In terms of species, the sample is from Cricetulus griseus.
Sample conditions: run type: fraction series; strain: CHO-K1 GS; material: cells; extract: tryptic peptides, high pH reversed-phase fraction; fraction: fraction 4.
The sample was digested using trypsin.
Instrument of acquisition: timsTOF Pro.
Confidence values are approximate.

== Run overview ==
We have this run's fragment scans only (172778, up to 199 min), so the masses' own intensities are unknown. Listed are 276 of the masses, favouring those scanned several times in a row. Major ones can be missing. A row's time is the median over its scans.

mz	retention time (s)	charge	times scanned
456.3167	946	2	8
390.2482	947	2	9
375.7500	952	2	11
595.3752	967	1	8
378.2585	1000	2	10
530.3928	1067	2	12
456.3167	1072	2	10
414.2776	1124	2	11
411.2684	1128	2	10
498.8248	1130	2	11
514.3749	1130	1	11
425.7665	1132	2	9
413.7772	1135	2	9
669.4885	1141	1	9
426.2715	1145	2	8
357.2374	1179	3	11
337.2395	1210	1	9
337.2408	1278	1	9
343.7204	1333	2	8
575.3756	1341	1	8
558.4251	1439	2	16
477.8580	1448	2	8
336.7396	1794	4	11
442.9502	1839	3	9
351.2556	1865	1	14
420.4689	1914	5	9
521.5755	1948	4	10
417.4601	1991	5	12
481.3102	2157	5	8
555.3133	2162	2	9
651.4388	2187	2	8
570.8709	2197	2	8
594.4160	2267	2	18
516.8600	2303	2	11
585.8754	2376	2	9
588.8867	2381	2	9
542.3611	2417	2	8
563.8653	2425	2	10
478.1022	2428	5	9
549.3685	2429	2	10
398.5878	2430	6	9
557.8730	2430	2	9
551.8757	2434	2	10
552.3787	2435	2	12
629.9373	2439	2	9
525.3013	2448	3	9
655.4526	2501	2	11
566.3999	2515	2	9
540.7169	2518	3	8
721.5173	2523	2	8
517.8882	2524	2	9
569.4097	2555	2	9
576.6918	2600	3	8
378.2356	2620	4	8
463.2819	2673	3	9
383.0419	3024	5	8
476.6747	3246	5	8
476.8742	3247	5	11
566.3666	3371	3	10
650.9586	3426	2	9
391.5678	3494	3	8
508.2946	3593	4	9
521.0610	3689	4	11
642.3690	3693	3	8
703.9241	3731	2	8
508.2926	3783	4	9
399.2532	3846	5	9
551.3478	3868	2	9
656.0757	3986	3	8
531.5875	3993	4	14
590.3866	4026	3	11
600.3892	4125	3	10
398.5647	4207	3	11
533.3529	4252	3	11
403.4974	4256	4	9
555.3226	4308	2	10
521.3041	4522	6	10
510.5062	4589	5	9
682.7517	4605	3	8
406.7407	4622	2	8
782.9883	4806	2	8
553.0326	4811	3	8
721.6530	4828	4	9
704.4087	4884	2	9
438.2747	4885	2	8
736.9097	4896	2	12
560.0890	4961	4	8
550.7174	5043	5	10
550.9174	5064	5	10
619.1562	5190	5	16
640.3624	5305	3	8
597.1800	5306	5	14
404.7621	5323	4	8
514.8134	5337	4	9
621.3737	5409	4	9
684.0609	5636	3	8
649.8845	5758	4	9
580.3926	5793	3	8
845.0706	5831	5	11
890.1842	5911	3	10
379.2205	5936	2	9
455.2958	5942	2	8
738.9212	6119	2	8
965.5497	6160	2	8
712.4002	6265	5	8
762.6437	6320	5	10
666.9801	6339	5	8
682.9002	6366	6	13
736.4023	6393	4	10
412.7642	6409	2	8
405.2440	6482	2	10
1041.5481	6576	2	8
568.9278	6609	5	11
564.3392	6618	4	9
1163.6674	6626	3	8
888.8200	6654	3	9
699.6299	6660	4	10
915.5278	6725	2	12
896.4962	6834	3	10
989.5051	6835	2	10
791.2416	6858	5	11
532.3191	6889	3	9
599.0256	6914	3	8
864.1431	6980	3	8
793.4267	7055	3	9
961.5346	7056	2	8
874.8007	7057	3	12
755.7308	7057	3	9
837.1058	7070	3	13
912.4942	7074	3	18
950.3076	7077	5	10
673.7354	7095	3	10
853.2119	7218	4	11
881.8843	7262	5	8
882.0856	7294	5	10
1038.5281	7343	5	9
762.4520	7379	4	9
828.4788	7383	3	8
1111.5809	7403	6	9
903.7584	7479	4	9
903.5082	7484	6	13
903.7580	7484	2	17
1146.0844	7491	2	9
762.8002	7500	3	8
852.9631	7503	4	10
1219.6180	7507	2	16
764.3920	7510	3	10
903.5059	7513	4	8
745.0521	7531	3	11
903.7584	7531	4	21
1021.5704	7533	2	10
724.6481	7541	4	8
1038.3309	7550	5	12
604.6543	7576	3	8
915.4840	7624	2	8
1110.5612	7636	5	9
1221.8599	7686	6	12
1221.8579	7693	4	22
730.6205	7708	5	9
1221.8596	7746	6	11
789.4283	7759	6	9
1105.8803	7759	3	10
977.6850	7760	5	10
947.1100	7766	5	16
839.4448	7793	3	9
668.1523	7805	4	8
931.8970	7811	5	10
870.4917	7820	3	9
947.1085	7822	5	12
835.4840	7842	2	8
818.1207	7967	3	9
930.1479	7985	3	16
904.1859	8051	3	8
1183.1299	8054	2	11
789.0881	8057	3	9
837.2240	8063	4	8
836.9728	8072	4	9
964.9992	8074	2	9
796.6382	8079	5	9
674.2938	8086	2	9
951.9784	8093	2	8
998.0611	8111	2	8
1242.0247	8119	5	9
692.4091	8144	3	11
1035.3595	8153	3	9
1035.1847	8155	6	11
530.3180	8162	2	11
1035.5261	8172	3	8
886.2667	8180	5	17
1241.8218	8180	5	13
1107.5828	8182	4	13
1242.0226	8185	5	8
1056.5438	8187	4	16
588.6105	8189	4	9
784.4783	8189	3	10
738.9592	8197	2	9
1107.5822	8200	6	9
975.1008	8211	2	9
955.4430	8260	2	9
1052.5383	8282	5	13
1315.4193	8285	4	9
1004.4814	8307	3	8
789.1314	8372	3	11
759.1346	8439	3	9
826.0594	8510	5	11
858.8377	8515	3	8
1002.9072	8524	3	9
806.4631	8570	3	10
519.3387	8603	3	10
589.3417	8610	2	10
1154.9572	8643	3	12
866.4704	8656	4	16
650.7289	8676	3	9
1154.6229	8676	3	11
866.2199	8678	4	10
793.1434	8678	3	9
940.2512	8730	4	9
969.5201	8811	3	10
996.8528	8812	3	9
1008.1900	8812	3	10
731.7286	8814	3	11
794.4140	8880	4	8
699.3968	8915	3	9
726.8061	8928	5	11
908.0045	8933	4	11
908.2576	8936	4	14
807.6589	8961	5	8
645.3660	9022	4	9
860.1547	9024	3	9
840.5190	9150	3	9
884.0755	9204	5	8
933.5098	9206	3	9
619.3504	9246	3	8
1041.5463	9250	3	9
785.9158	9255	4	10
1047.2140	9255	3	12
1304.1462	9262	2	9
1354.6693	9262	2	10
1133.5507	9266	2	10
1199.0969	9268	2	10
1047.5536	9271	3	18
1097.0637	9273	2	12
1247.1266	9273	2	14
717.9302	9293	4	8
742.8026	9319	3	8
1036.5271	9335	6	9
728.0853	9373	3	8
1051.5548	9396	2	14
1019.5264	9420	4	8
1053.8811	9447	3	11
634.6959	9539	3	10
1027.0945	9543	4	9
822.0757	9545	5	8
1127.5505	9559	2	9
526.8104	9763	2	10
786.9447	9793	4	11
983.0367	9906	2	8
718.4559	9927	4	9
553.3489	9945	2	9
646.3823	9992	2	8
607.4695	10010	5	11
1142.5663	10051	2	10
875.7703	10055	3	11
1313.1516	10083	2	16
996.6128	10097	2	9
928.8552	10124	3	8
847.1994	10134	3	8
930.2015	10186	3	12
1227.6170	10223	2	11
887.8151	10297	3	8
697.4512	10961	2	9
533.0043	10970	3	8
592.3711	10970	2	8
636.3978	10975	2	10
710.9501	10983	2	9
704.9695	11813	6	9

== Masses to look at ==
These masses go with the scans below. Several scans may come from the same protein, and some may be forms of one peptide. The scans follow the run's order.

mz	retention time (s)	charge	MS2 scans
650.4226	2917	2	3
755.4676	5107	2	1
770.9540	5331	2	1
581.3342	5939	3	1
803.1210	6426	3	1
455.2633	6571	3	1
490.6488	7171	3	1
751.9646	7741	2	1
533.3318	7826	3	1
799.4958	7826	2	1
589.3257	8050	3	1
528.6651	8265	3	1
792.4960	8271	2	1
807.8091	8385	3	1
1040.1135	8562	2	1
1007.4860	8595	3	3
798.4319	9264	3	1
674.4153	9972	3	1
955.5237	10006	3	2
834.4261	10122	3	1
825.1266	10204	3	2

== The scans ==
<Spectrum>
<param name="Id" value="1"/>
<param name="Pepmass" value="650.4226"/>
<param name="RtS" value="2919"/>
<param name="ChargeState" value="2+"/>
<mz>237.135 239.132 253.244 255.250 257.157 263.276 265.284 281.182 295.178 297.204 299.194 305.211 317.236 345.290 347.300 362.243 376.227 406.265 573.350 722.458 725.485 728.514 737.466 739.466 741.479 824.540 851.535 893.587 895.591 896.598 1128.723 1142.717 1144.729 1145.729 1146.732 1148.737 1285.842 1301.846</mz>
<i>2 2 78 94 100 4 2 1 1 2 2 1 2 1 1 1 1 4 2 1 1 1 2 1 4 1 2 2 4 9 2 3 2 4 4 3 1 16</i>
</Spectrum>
Peak annotations: none
ID: unknown

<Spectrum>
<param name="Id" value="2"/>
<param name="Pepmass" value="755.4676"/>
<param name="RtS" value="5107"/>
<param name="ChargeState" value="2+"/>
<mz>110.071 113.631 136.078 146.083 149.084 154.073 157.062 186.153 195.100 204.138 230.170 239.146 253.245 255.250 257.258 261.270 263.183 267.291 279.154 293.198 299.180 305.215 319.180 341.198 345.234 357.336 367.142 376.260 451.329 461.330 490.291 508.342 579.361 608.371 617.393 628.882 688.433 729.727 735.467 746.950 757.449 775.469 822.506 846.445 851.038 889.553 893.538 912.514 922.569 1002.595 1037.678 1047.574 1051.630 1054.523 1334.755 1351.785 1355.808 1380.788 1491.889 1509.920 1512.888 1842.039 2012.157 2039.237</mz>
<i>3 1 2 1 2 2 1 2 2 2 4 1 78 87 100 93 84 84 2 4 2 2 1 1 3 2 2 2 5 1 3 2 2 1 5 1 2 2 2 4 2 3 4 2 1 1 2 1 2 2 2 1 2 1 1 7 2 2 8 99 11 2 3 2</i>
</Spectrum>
Peak annotations:
508.342,y2
735.467,y4
822.506,y5
893.538,y6
617.393,b3
688.433,b4
775.469,b5
1002.595,b7
757.449,b5-18
746.950,p-17^2
1509.920,p
305.215,tag ion
ID: (tmtpro)-AQLASLNGK(tmtpro) (fairly confident, 90%)
From: Deoxycytidine kinase (Dck, G3I4C0)

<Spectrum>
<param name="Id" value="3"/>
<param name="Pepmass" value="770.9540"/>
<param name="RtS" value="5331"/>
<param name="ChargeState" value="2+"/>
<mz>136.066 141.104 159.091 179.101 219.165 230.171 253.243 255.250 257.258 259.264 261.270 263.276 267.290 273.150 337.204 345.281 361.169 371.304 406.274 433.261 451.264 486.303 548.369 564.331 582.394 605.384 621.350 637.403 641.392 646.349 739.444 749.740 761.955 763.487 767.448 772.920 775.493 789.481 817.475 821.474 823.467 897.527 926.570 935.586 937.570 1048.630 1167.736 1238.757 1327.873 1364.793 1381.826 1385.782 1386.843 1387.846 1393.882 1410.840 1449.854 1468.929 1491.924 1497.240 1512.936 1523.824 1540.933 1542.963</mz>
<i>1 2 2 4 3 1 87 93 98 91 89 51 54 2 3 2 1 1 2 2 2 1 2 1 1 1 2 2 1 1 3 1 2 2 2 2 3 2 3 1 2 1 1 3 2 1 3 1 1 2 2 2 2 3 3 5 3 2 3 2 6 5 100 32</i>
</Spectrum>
Peak annotations:
637.403,y2
1048.630,y7
564.331,b3
621.350,b4
817.475,b6
789.481,a6
761.955,p-18^2
159.091,imm(W)
ID: (tmtpro)-TSAGPVSWK(tmtpro) (fairly confident, 90%)
From: Centrosomal protein of 152 kDa isoform X1 (Cep152, A0A9J7G6U5)

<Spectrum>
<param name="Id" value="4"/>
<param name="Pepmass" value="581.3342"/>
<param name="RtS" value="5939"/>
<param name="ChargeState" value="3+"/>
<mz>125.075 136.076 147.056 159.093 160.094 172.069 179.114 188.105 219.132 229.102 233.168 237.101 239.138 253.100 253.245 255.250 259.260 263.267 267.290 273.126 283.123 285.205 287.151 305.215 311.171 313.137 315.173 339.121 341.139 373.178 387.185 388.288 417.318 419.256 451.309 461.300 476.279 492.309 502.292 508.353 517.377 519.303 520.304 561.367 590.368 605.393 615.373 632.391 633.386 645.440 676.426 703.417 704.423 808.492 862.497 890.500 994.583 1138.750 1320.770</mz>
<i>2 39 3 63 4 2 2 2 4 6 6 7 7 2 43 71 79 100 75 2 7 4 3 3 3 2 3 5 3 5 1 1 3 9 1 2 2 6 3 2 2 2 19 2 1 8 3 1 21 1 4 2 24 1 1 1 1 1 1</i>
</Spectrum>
Peak annotations: none
ID: not identified

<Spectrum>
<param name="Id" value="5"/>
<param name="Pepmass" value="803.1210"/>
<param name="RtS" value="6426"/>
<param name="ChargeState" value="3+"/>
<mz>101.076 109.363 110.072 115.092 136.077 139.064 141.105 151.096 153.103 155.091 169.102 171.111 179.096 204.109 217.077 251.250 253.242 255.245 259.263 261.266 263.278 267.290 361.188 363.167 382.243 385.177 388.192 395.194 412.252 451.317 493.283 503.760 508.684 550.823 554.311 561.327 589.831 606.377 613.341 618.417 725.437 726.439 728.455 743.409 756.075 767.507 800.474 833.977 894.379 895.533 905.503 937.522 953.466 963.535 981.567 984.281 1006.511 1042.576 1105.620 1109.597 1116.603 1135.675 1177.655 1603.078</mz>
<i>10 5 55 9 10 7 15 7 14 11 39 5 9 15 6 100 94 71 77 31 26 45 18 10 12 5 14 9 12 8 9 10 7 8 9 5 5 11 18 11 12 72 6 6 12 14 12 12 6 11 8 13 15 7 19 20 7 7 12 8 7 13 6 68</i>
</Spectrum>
Peak annotations:
613.341,y5
937.522,y8
1105.620,y10
726.439,b5
981.567,b8
833.977,b15^2
963.535,b8-18
550.823,b9-18^2
110.072,imm(H)
ID: (tmtpro)-AGPPVPASHIAPAPVQPPMIR (tentative, 50%) / none of these (tentative, 50%)
From: AT-rich interaction domain 1A (Arid1a, A0A8C2N3K2), if the peptide is right

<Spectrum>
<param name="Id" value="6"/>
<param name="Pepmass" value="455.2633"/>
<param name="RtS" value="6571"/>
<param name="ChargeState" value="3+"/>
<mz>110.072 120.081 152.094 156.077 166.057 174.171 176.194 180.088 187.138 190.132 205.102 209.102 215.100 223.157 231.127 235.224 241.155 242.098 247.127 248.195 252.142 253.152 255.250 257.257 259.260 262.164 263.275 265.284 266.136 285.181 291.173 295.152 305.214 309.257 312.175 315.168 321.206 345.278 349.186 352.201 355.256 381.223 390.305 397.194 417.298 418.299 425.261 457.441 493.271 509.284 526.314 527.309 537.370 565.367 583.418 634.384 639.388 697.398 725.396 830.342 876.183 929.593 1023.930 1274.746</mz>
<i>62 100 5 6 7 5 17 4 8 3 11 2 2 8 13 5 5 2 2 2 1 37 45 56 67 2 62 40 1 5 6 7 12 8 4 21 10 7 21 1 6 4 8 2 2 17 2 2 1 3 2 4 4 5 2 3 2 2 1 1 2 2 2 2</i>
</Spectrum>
Peak annotations:
312.175,y2
425.261,y3
526.314,y4
639.388,y5
418.299,b1
565.367,b2
725.396,b3
295.152,y2-17
509.284,y4-17
390.305,a1
537.370,a2
697.398,a3
110.072,imm(H)
120.081,imm(F)
305.214,tag ion
ID: (tmtpro)-LFC(cam)LTLHR (confident, 99%)
From: Stalled ribosome sensor GCN1 (Gcn1, A0A8C2LJ24)

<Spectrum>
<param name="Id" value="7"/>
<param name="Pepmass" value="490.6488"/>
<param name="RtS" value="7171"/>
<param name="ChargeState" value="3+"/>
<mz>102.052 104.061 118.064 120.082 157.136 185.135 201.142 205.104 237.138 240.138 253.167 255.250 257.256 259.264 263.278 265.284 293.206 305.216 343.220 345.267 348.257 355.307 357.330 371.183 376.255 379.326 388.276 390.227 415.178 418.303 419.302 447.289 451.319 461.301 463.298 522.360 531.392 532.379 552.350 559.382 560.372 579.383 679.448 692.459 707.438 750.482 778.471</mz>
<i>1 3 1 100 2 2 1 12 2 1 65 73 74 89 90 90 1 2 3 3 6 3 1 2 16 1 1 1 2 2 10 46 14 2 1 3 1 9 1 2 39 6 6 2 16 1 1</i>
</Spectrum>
Peak annotations:
451.319,y1
579.383,y2
692.459,y3
376.255,b1
447.289,b2
560.372,b3
707.438,b4
778.471,b5
348.257,a1
419.302,a2
532.379,a3
679.448,a4
750.482,a5
120.082,imm(F)
305.216,tag ion
ID: (tmtpro)-AALFALQK(tmtpro) (confident, 99%)
From: Methionine synthase (Mtr, G3HWD4)

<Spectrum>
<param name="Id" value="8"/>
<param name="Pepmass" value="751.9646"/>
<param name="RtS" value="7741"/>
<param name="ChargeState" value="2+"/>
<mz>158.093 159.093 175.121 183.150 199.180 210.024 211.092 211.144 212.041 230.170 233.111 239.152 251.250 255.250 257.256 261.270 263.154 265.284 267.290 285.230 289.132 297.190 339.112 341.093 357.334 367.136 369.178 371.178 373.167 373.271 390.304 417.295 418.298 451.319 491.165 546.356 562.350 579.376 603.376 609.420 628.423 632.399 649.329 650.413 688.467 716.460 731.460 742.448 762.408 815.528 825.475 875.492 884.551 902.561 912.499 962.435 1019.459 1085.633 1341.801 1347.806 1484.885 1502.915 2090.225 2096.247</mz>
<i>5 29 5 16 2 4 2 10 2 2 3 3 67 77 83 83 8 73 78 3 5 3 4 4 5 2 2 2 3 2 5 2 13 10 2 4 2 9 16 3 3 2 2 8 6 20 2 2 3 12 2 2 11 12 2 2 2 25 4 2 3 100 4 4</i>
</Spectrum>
Peak annotations:
175.121,y1
649.329,y7
762.408,y8
875.492,y9
1085.633,y11
418.298,b1
628.423,b3
158.093,y1-17
390.304,a1
1502.915,p
ID: (tmtpro)-IPLLIGGATTSR (leaning, 70%) / none of these (doubtful, 30%)
From: Methionine synthase (Mtr, G3HWD4), if the peptide is right

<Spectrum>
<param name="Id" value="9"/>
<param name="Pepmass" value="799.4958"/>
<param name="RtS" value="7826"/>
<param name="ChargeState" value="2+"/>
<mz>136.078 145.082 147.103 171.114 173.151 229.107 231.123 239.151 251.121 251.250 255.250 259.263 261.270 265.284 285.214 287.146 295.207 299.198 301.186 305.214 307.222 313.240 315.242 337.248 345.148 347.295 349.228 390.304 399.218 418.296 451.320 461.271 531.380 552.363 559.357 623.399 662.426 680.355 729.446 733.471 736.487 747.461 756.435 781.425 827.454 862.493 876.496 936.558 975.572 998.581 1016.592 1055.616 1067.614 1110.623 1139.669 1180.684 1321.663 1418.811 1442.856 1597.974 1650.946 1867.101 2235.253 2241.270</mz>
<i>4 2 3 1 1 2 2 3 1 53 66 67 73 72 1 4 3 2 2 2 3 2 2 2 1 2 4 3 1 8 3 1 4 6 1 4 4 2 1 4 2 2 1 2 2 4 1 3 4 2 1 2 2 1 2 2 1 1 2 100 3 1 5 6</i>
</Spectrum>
Peak annotations:
451.320,y1
552.363,y2
623.399,y3
736.487,y4
936.558,y6
1067.614,y7
1180.684,y8
418.296,b1
531.380,b2
662.426,b3
733.471,b4
862.493,b5
975.572,b6
390.304,a1
1597.974,p
305.214,tag ion
ID: (tmtpro)-IIMAELATK(tmtpro) (fairly confident, 90%)
From: Nicotinamide-nucleotide adenylyltransferase (Nmnat1, A0A9J7K2S8)

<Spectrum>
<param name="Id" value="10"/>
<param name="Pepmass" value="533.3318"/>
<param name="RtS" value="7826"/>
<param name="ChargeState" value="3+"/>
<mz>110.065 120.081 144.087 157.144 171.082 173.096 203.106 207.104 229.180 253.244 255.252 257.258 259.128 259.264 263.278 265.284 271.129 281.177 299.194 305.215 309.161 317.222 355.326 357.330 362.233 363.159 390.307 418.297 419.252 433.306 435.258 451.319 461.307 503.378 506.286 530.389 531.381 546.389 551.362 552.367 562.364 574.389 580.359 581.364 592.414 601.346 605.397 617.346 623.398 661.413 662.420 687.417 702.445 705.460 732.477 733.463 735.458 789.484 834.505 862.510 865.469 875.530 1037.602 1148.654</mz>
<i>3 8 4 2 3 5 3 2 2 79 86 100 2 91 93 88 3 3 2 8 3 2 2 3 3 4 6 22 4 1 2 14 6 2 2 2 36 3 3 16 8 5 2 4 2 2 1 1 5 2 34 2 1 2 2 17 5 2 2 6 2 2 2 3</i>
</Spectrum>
The same neutral mass as scan 9, at another charge and at about the same time. The peaks in common include scan 9's b1, b2, b3, b4, b5, y1, y2 and y3.
Peak annotations:
451.319,y1
552.367,y2
623.398,y3
418.297,b1
531.381,b2
662.420,b3
733.463,b4
862.510,b5
433.306,y1-18
605.397,y3-18
390.307,a1
705.460,a4
834.505,a5
305.215,tag ion
ID: (tmtpro)-IIMAELATK(tmtpro) (confident, 99%)
From: Nicotinamide-nucleotide adenylyltransferase (Nmnat1, A0A9J7K2S8)

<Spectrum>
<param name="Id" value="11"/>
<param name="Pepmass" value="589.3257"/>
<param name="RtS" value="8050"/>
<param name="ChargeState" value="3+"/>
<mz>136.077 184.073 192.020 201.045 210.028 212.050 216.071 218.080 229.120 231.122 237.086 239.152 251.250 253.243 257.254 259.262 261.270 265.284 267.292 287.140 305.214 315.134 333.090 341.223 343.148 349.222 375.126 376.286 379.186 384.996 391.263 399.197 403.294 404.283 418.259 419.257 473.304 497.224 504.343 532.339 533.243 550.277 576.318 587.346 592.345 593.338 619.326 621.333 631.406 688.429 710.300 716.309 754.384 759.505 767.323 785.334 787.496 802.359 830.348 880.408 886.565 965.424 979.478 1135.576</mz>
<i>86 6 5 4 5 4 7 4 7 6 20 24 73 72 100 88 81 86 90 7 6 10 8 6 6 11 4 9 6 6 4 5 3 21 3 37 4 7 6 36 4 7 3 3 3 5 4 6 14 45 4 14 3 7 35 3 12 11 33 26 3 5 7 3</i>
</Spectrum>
Peak annotations:
550.277,y4
710.300,y5
767.323,y6
880.408,y7
979.478,y8
1135.576,y10
419.257,b1
532.339,b2
631.406,b3
688.429,b4
787.496,b5
886.565,b6
533.243,y4-17
391.263,a1
504.343,a2
759.505,a5
305.214,tag ion
ID: (tmtpro)-NIVGVVLGC(cam)NNFR (confident, 99%)
From: Methionine synthase (Mtr, G3HWD4)

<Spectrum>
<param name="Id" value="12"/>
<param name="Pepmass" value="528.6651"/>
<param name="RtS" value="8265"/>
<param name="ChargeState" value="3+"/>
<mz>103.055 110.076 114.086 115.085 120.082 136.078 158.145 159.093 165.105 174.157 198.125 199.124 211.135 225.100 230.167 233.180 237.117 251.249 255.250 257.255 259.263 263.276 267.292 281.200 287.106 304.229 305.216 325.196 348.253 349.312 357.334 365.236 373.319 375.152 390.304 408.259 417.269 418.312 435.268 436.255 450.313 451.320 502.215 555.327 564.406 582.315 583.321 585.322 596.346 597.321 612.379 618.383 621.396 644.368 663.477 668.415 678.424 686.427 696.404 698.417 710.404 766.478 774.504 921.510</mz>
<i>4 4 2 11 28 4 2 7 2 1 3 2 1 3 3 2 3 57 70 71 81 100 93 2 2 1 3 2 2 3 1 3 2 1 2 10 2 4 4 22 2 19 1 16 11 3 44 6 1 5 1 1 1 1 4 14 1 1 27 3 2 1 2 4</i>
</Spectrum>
Peak annotations:
451.320,y1
564.406,y2
663.477,y3
436.255,b1
583.321,b2
696.404,b3
921.510,b5
774.504,y4-17
408.259,a1
555.327,a2
668.415,a3
120.082,imm(F)
305.216,tag ion
ID: (tmtpro)-MFLPQVIK(tmtpro) (confident, 99%)
From: Methionine synthase (Mtr, G3HWD4)

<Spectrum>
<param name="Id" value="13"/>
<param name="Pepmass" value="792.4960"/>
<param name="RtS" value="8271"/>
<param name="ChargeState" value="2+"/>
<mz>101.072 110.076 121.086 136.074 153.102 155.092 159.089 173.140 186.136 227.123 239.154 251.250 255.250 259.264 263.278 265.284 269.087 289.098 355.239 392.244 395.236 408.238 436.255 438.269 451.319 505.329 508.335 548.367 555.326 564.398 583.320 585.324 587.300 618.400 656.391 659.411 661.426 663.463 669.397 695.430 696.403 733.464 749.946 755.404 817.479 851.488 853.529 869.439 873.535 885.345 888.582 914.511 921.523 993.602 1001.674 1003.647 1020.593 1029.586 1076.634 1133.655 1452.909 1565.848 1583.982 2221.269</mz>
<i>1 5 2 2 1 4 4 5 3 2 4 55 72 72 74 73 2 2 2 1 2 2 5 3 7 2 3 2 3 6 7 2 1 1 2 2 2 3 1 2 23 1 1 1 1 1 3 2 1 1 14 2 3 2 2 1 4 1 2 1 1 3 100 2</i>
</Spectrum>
The same neutral mass as scan 12, in a different charge state and at about the same time. The peaks in common include that scan's b1, b2, b3, b5, y1, y2 and y3.
Peak annotations:
451.319,y1
564.398,y2
663.463,y3
888.582,y5
1001.674,y6
436.255,b1
583.320,b2
696.403,b3
921.523,b5
1020.593,b6
1133.655,b7
555.326,a2
1583.982,p
101.072,imm(Q)
ID: (tmtpro)-MFLPQVIK(tmtpro) (fairly confident, 90%)
From: Methionine synthase (Mtr, G3HWD4)

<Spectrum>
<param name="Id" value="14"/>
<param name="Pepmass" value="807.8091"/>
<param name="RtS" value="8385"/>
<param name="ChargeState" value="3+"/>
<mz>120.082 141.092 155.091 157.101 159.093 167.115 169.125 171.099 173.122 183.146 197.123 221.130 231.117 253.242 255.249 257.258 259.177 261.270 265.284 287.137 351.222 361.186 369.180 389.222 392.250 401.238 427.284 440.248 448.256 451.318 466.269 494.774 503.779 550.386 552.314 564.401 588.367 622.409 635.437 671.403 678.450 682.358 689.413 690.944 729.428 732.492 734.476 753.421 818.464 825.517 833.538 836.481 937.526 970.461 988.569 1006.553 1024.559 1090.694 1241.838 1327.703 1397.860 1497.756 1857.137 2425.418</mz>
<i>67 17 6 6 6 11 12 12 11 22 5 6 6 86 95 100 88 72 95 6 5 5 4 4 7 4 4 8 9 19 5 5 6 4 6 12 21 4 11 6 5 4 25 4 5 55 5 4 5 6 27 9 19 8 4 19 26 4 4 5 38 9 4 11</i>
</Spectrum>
Peak annotations:
451.318,y1
564.401,y2
635.437,y3
732.492,y4
833.538,y5
1397.860,y11
588.367,b3
689.413,b4
836.481,b5
937.526,b6
1024.559,b7
671.403,b4-18
818.464,b5-18
1006.553,b7-18
120.082,imm(F)
ID: (tmtpro)-SPVTFTSPPIGTVTPALK(tmtpro) (confident, 99%)
From: Polymerase delta-interacting protein 3 (Poldip3, A0A8C2LGW2)

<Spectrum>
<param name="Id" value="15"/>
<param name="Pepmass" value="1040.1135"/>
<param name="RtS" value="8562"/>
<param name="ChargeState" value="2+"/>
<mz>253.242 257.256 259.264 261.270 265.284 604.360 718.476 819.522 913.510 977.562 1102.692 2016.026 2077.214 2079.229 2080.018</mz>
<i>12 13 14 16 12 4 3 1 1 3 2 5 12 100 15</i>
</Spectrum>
Peak annotations:
718.476,y4
819.522,y5
604.360,b3
977.562,b6
2079.229,p
ID: (tmtpro)-DLAPYLPSVTPGLK(tmtpro) (fairly confident, 90%)
From: Stalled ribosome sensor GCN1 (Gcn1, A0A8C2LJ24)

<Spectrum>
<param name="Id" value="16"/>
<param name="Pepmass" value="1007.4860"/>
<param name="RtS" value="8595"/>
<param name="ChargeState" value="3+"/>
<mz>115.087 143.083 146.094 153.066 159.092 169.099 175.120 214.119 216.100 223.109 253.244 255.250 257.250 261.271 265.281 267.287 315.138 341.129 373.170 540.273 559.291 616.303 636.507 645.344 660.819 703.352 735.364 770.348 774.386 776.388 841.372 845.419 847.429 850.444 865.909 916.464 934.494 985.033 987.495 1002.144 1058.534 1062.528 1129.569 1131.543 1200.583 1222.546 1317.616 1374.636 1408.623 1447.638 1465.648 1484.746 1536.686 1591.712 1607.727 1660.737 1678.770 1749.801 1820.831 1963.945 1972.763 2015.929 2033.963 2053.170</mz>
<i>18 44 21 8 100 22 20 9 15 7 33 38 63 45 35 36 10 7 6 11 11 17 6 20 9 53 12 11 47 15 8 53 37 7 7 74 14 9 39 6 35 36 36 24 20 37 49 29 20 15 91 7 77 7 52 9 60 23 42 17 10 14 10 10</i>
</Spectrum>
Peak annotations:
175.120,y1
559.291,y5
703.352,y7
774.386,y8
845.419,y9
916.464,y10
987.495,y11
1058.534,y12
1129.569,y13
1484.746,y18
645.344,b4
776.388,b5
847.429,b6
1062.528,b8
1222.546,b9
1408.623,b10
1465.648,b11
1536.686,b12
1607.727,b13
1678.770,b14
1749.801,b15
1820.831,b16
2033.963,b19
1447.638,b11-18
1660.737,b14-18
2015.929,b19-18
115.087,AA-28 internal
143.083,AA internal
214.119,AAA internal
159.092,imm(W)
ID: (tmtpro)-GPADMASQC(cam)WGAAAAAAAAAAAASGGAQQR (confident, 99%)
From: AT-rich interaction domain 1A (Arid1a, A0A8C2N3K2)

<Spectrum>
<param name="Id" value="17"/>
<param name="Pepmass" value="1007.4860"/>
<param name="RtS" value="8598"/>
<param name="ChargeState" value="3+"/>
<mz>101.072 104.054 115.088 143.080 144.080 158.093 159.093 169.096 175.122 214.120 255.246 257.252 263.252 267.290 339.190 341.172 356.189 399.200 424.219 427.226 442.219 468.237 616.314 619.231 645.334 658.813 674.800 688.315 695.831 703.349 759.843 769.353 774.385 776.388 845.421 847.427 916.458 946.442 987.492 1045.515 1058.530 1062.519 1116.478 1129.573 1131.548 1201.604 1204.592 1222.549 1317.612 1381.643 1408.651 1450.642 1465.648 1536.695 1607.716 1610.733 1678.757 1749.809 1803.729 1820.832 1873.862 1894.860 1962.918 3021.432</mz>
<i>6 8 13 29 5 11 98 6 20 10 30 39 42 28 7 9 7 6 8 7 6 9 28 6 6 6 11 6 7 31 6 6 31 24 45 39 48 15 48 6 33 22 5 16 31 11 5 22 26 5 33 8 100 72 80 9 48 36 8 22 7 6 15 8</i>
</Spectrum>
Same precursor as scan 16 and at about the same time. Recurring here: scan 16's y1, y7, y8, y9, y10, y11, y12 and y13.
Peak annotations:
175.122,y1
616.314,y6
703.349,y7
774.385,y8
845.421,y9
916.458,y10
987.492,y11
1058.530,y12
1129.573,y13
776.388,b5
847.427,b6
1062.519,b8
1222.549,b9
1465.648,b11
1536.695,b12
1607.716,b13
1678.757,b14
1749.809,b15
1820.832,b16
1962.918,b18
158.093,y1-17
1873.862,b17-18
115.088,AA-28 internal
143.080,AA internal
169.096,PA internal
214.120,AAA internal
101.072,imm(Q)
104.054,imm(M)
159.093,imm(W)
ID: (tmtpro)-GPADMASQC(cam)WGAAAAAAAAAAAASGGAQQR (confident, 98%)
From: AT-rich interaction domain 1A (Arid1a, A0A8C2N3K2)

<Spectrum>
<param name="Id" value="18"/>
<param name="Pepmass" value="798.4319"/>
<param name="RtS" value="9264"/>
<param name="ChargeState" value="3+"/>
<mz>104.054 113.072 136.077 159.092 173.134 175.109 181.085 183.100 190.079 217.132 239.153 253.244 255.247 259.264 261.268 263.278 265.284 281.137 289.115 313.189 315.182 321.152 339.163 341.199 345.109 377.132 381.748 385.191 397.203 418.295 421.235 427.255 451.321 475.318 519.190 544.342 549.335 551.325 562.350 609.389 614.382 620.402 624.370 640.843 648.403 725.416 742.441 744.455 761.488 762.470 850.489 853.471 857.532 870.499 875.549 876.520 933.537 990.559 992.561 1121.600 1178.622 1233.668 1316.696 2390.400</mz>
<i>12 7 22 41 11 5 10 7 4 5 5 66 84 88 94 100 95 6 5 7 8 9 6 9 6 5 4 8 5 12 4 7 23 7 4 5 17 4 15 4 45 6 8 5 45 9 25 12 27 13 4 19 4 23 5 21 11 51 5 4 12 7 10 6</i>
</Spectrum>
Peak annotations:
451.321,y1
614.382,y2
742.441,y3
870.499,y4
418.295,b1
549.335,b2
648.403,b3
761.488,b4
876.520,b5
933.537,b6
990.559,b7
1121.600,b8
1178.622,b9
725.416,y3-17
853.471,y4-17
104.054,imm(M)
136.077,imm(Y)
ID: (tmtpro)-IMVLDGGMGTMIQQYK(tmtpro) (confident, 99%)
From: Methionine synthase (Mtr, G3HWD4)

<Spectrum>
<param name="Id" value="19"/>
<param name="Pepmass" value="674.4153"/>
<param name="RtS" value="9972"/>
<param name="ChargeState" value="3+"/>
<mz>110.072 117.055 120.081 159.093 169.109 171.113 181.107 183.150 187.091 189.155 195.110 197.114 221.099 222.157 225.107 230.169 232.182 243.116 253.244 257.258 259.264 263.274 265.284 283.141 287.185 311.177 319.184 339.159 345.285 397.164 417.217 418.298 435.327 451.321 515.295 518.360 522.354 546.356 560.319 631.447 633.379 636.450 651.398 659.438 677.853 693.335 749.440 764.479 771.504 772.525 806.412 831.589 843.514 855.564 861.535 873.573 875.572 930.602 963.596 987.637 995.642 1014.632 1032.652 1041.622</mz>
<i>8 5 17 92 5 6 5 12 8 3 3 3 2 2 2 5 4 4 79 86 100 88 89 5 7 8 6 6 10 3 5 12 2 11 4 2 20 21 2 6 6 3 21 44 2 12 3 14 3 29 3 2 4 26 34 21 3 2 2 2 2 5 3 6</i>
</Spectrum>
Peak annotations:
451.321,y1
522.354,y2
651.398,y3
764.479,y4
861.535,y5
418.298,b1
546.356,b2
659.438,b3
772.525,b4
873.573,b5
843.514,y5-18
855.564,b5-18
518.360,a2
631.447,a3
159.093,imm(W)
ID: (tmtpro)-LQLLTWTPLEAK(tmtpro) (confident, 99%)
From: LOW QUALITY PROTEIN: PAX3- and PAX7-binding protein 1 isoform X2 (Paxbp1, A0A9J7JI55)

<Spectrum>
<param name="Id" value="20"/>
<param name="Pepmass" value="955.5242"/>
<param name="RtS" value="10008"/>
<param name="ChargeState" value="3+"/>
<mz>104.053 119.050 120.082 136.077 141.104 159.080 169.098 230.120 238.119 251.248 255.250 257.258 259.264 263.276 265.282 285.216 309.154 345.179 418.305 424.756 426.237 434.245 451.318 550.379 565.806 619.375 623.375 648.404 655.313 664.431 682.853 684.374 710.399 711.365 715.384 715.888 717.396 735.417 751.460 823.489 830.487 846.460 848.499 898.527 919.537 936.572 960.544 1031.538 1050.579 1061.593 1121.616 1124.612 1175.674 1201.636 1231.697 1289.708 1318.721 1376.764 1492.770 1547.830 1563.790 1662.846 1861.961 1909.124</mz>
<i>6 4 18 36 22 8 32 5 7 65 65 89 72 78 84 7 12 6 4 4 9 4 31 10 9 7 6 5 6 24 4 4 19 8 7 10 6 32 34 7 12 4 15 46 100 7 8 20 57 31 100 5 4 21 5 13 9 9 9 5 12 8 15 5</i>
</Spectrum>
Peak annotations:
451.318,y1
550.379,y2
664.431,y3
751.460,y4
898.527,y5
1061.593,y6
1231.697,y8
1318.721,y9
735.417,b4
848.499,b5
919.537,b6
1050.579,b7
1121.616,b8
1289.708,b10
830.487,b5-18
169.098,AP internal
104.053,imm(M)
120.082,imm(F)
136.077,imm(Y)
ID: (tmtpro)-LTESLAMAPASAVSGLYFSNVK(tmtpro) (confident, 99%)
From: Methionine synthase (Mtr, G3HWD4)

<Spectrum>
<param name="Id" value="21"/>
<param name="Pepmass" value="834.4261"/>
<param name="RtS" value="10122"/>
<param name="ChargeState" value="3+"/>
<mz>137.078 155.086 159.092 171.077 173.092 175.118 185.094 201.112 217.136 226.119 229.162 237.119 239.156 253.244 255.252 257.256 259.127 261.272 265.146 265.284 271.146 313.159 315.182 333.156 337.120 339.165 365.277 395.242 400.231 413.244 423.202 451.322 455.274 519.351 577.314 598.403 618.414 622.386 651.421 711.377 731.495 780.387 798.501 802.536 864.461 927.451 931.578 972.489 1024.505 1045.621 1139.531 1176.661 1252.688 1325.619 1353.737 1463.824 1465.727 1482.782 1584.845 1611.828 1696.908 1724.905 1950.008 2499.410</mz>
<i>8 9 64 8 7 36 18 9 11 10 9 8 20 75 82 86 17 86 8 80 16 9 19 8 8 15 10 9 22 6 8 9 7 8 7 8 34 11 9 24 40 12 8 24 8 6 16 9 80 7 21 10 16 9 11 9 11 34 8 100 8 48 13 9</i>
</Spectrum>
Peak annotations:
175.118,y1
780.387,y7
927.451,y8
1024.505,y9
1139.531,y10
1325.619,y11
519.351,b2
618.414,b3
731.495,b4
802.536,b5
931.578,b6
1045.621,b7
1176.661,b8
159.092,imm(W)
ID: (tmtpro)-LTVIAENMWDPFSTTQTSR (confident, 99%)
From: LOW QUALITY PROTEIN: PAX3- and PAX7-binding protein 1 isoform X2 (Paxbp1, A0A9J7JI55)

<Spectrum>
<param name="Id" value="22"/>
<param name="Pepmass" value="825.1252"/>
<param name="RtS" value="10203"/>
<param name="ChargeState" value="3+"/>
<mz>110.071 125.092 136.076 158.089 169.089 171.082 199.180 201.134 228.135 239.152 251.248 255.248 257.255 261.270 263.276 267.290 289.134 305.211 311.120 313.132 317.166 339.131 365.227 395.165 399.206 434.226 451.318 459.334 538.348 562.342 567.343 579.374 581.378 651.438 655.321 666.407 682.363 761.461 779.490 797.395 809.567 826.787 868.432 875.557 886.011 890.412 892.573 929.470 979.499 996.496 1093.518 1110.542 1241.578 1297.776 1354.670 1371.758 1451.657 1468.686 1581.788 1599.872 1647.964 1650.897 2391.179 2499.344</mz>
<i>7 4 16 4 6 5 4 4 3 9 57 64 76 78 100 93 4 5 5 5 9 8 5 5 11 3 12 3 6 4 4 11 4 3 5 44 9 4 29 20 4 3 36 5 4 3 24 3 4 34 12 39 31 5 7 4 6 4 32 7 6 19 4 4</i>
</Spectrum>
Peak annotations:
451.318,y1
579.374,y2
666.407,y3
779.490,y4
892.573,y5
567.343,b2
682.363,b3
797.395,b4
868.432,b5
996.496,b6
1110.542,b7
1241.578,b8
1354.670,b9
1468.686,b10
1581.788,b11
562.342,y2-17
875.557,y5-17
1093.518,b7-17
1451.657,b10-17
136.076,imm(Y)
305.211,tag ion
ID: (tmtpro)-VYDDAQNMLNILISQK(tmtpro) (confident, 99%)
From: Methionine synthase (Mtr, G3HWD4)

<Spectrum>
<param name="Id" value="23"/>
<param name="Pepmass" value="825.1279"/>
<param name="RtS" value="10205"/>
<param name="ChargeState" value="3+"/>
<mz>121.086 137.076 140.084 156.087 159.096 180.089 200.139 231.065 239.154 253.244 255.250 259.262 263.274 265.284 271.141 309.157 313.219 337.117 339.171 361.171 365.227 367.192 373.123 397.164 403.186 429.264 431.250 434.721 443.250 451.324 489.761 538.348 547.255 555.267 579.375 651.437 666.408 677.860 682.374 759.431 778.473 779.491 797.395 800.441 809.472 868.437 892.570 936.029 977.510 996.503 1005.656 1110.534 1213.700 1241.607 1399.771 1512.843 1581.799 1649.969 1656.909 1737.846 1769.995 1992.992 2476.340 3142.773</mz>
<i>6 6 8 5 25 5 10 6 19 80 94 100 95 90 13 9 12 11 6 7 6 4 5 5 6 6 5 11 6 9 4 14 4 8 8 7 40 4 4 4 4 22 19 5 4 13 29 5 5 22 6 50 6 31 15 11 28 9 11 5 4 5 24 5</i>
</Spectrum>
Same precursor as scan 22 and at about the same time. Recurring here: that scan's b6, b7, b11, y1, y2, y3, y4 and y5.
Peak annotations:
451.324,y1
579.375,y2
666.408,y3
779.491,y4
892.570,y5
1005.656,y6
682.374,b3
797.395,b4
868.437,b5
996.503,b6
1110.534,b7
1581.799,b11
ID: (tmtpro)-VYDDAQNMLNILISQK(tmtpro) (confident, 99%)
From: Methionine synthase (Mtr, G3HWD4)

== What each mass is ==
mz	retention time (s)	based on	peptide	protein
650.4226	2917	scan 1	unknown	-
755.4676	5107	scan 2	(tmtpro)-AQLASLNGK(tmtpro)	Dck
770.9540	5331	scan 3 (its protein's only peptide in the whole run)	(tmtpro)-TSAGPVSWK(tmtpro)	Cep152 (rests on one peptide)
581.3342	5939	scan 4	unknown	-
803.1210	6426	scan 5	(tmtpro)-AGPPVPASHIAPAPVQPPMIR (only a guess)	Arid1a, if the peptide is right
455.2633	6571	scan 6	(tmtpro)-LFC(cam)LTLHR	Gcn1
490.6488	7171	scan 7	(tmtpro)-AALFALQK(tmtpro)	Mtr
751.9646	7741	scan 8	(tmtpro)-IPLLIGGATTSR (uncertain)	Mtr, if the peptide is right
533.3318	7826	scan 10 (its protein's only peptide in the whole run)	(tmtpro)-IIMAELATK(tmtpro)	Nmnat1 (rests on one peptide)
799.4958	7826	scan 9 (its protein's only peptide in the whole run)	(tmtpro)-IIMAELATK(tmtpro)	Nmnat1 (rests on one peptide)
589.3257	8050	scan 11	(tmtpro)-NIVGVVLGC(cam)NNFR	Mtr
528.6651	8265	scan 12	(tmtpro)-MFLPQVIK(tmtpro)	Mtr
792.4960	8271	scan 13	(tmtpro)-MFLPQVIK(tmtpro)	Mtr
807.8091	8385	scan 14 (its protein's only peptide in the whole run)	(tmtpro)-SPVTFTSPPIGTVTPALK(tmtpro)	Poldip3 (rests on one peptide)
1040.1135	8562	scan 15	(tmtpro)-DLAPYLPSVTPGLK(tmtpro)	Gcn1
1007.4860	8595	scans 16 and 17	(tmtpro)-GPADMASQC(cam)WGAAAAAAAAAAAASGGAQQR	Arid1a
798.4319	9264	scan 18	(tmtpro)-IMVLDGGMGTMIQQYK(tmtpro)	Mtr
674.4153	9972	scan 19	(tmtpro)-LQLLTWTPLEAK(tmtpro)	Paxbp1
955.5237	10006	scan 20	(tmtpro)-LTESLAMAPASAVSGLYFSNVK(tmtpro)	Mtr
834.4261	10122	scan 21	(tmtpro)-LTVIAENMWDPFSTTQTSR	Paxbp1
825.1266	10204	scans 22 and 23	(tmtpro)-VYDDAQNMLNILISQK(tmtpro)	Mtr

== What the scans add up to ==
- Scans 6 and 15: 2 peptides of Stalled ribosome sensor GCN1 (Gcn1, A0A8C2LJ24). These scans cover residues 53-60 and 1651-1664 of its 2672 residues.
- Scans 7, 11, 12, 13, 18, 20, 22 and 23: 6 peptides of Methionine synthase (Mtr, G3HWD4). These scans cover residues 17-32, 191-198, 716-723, 778-790, 997-1012 and 1191-1212 of its 1253 residues. Scan 8 may belong here too.
- Scans 19 and 21: 2 peptides of LOW QUALITY PROTEIN: PAX3- and PAX7-binding protein 1 isoform X2 (Paxbp1, A0A9J7JI55). These scans cover residues 725-736 and 781-799 of its 1010 residues.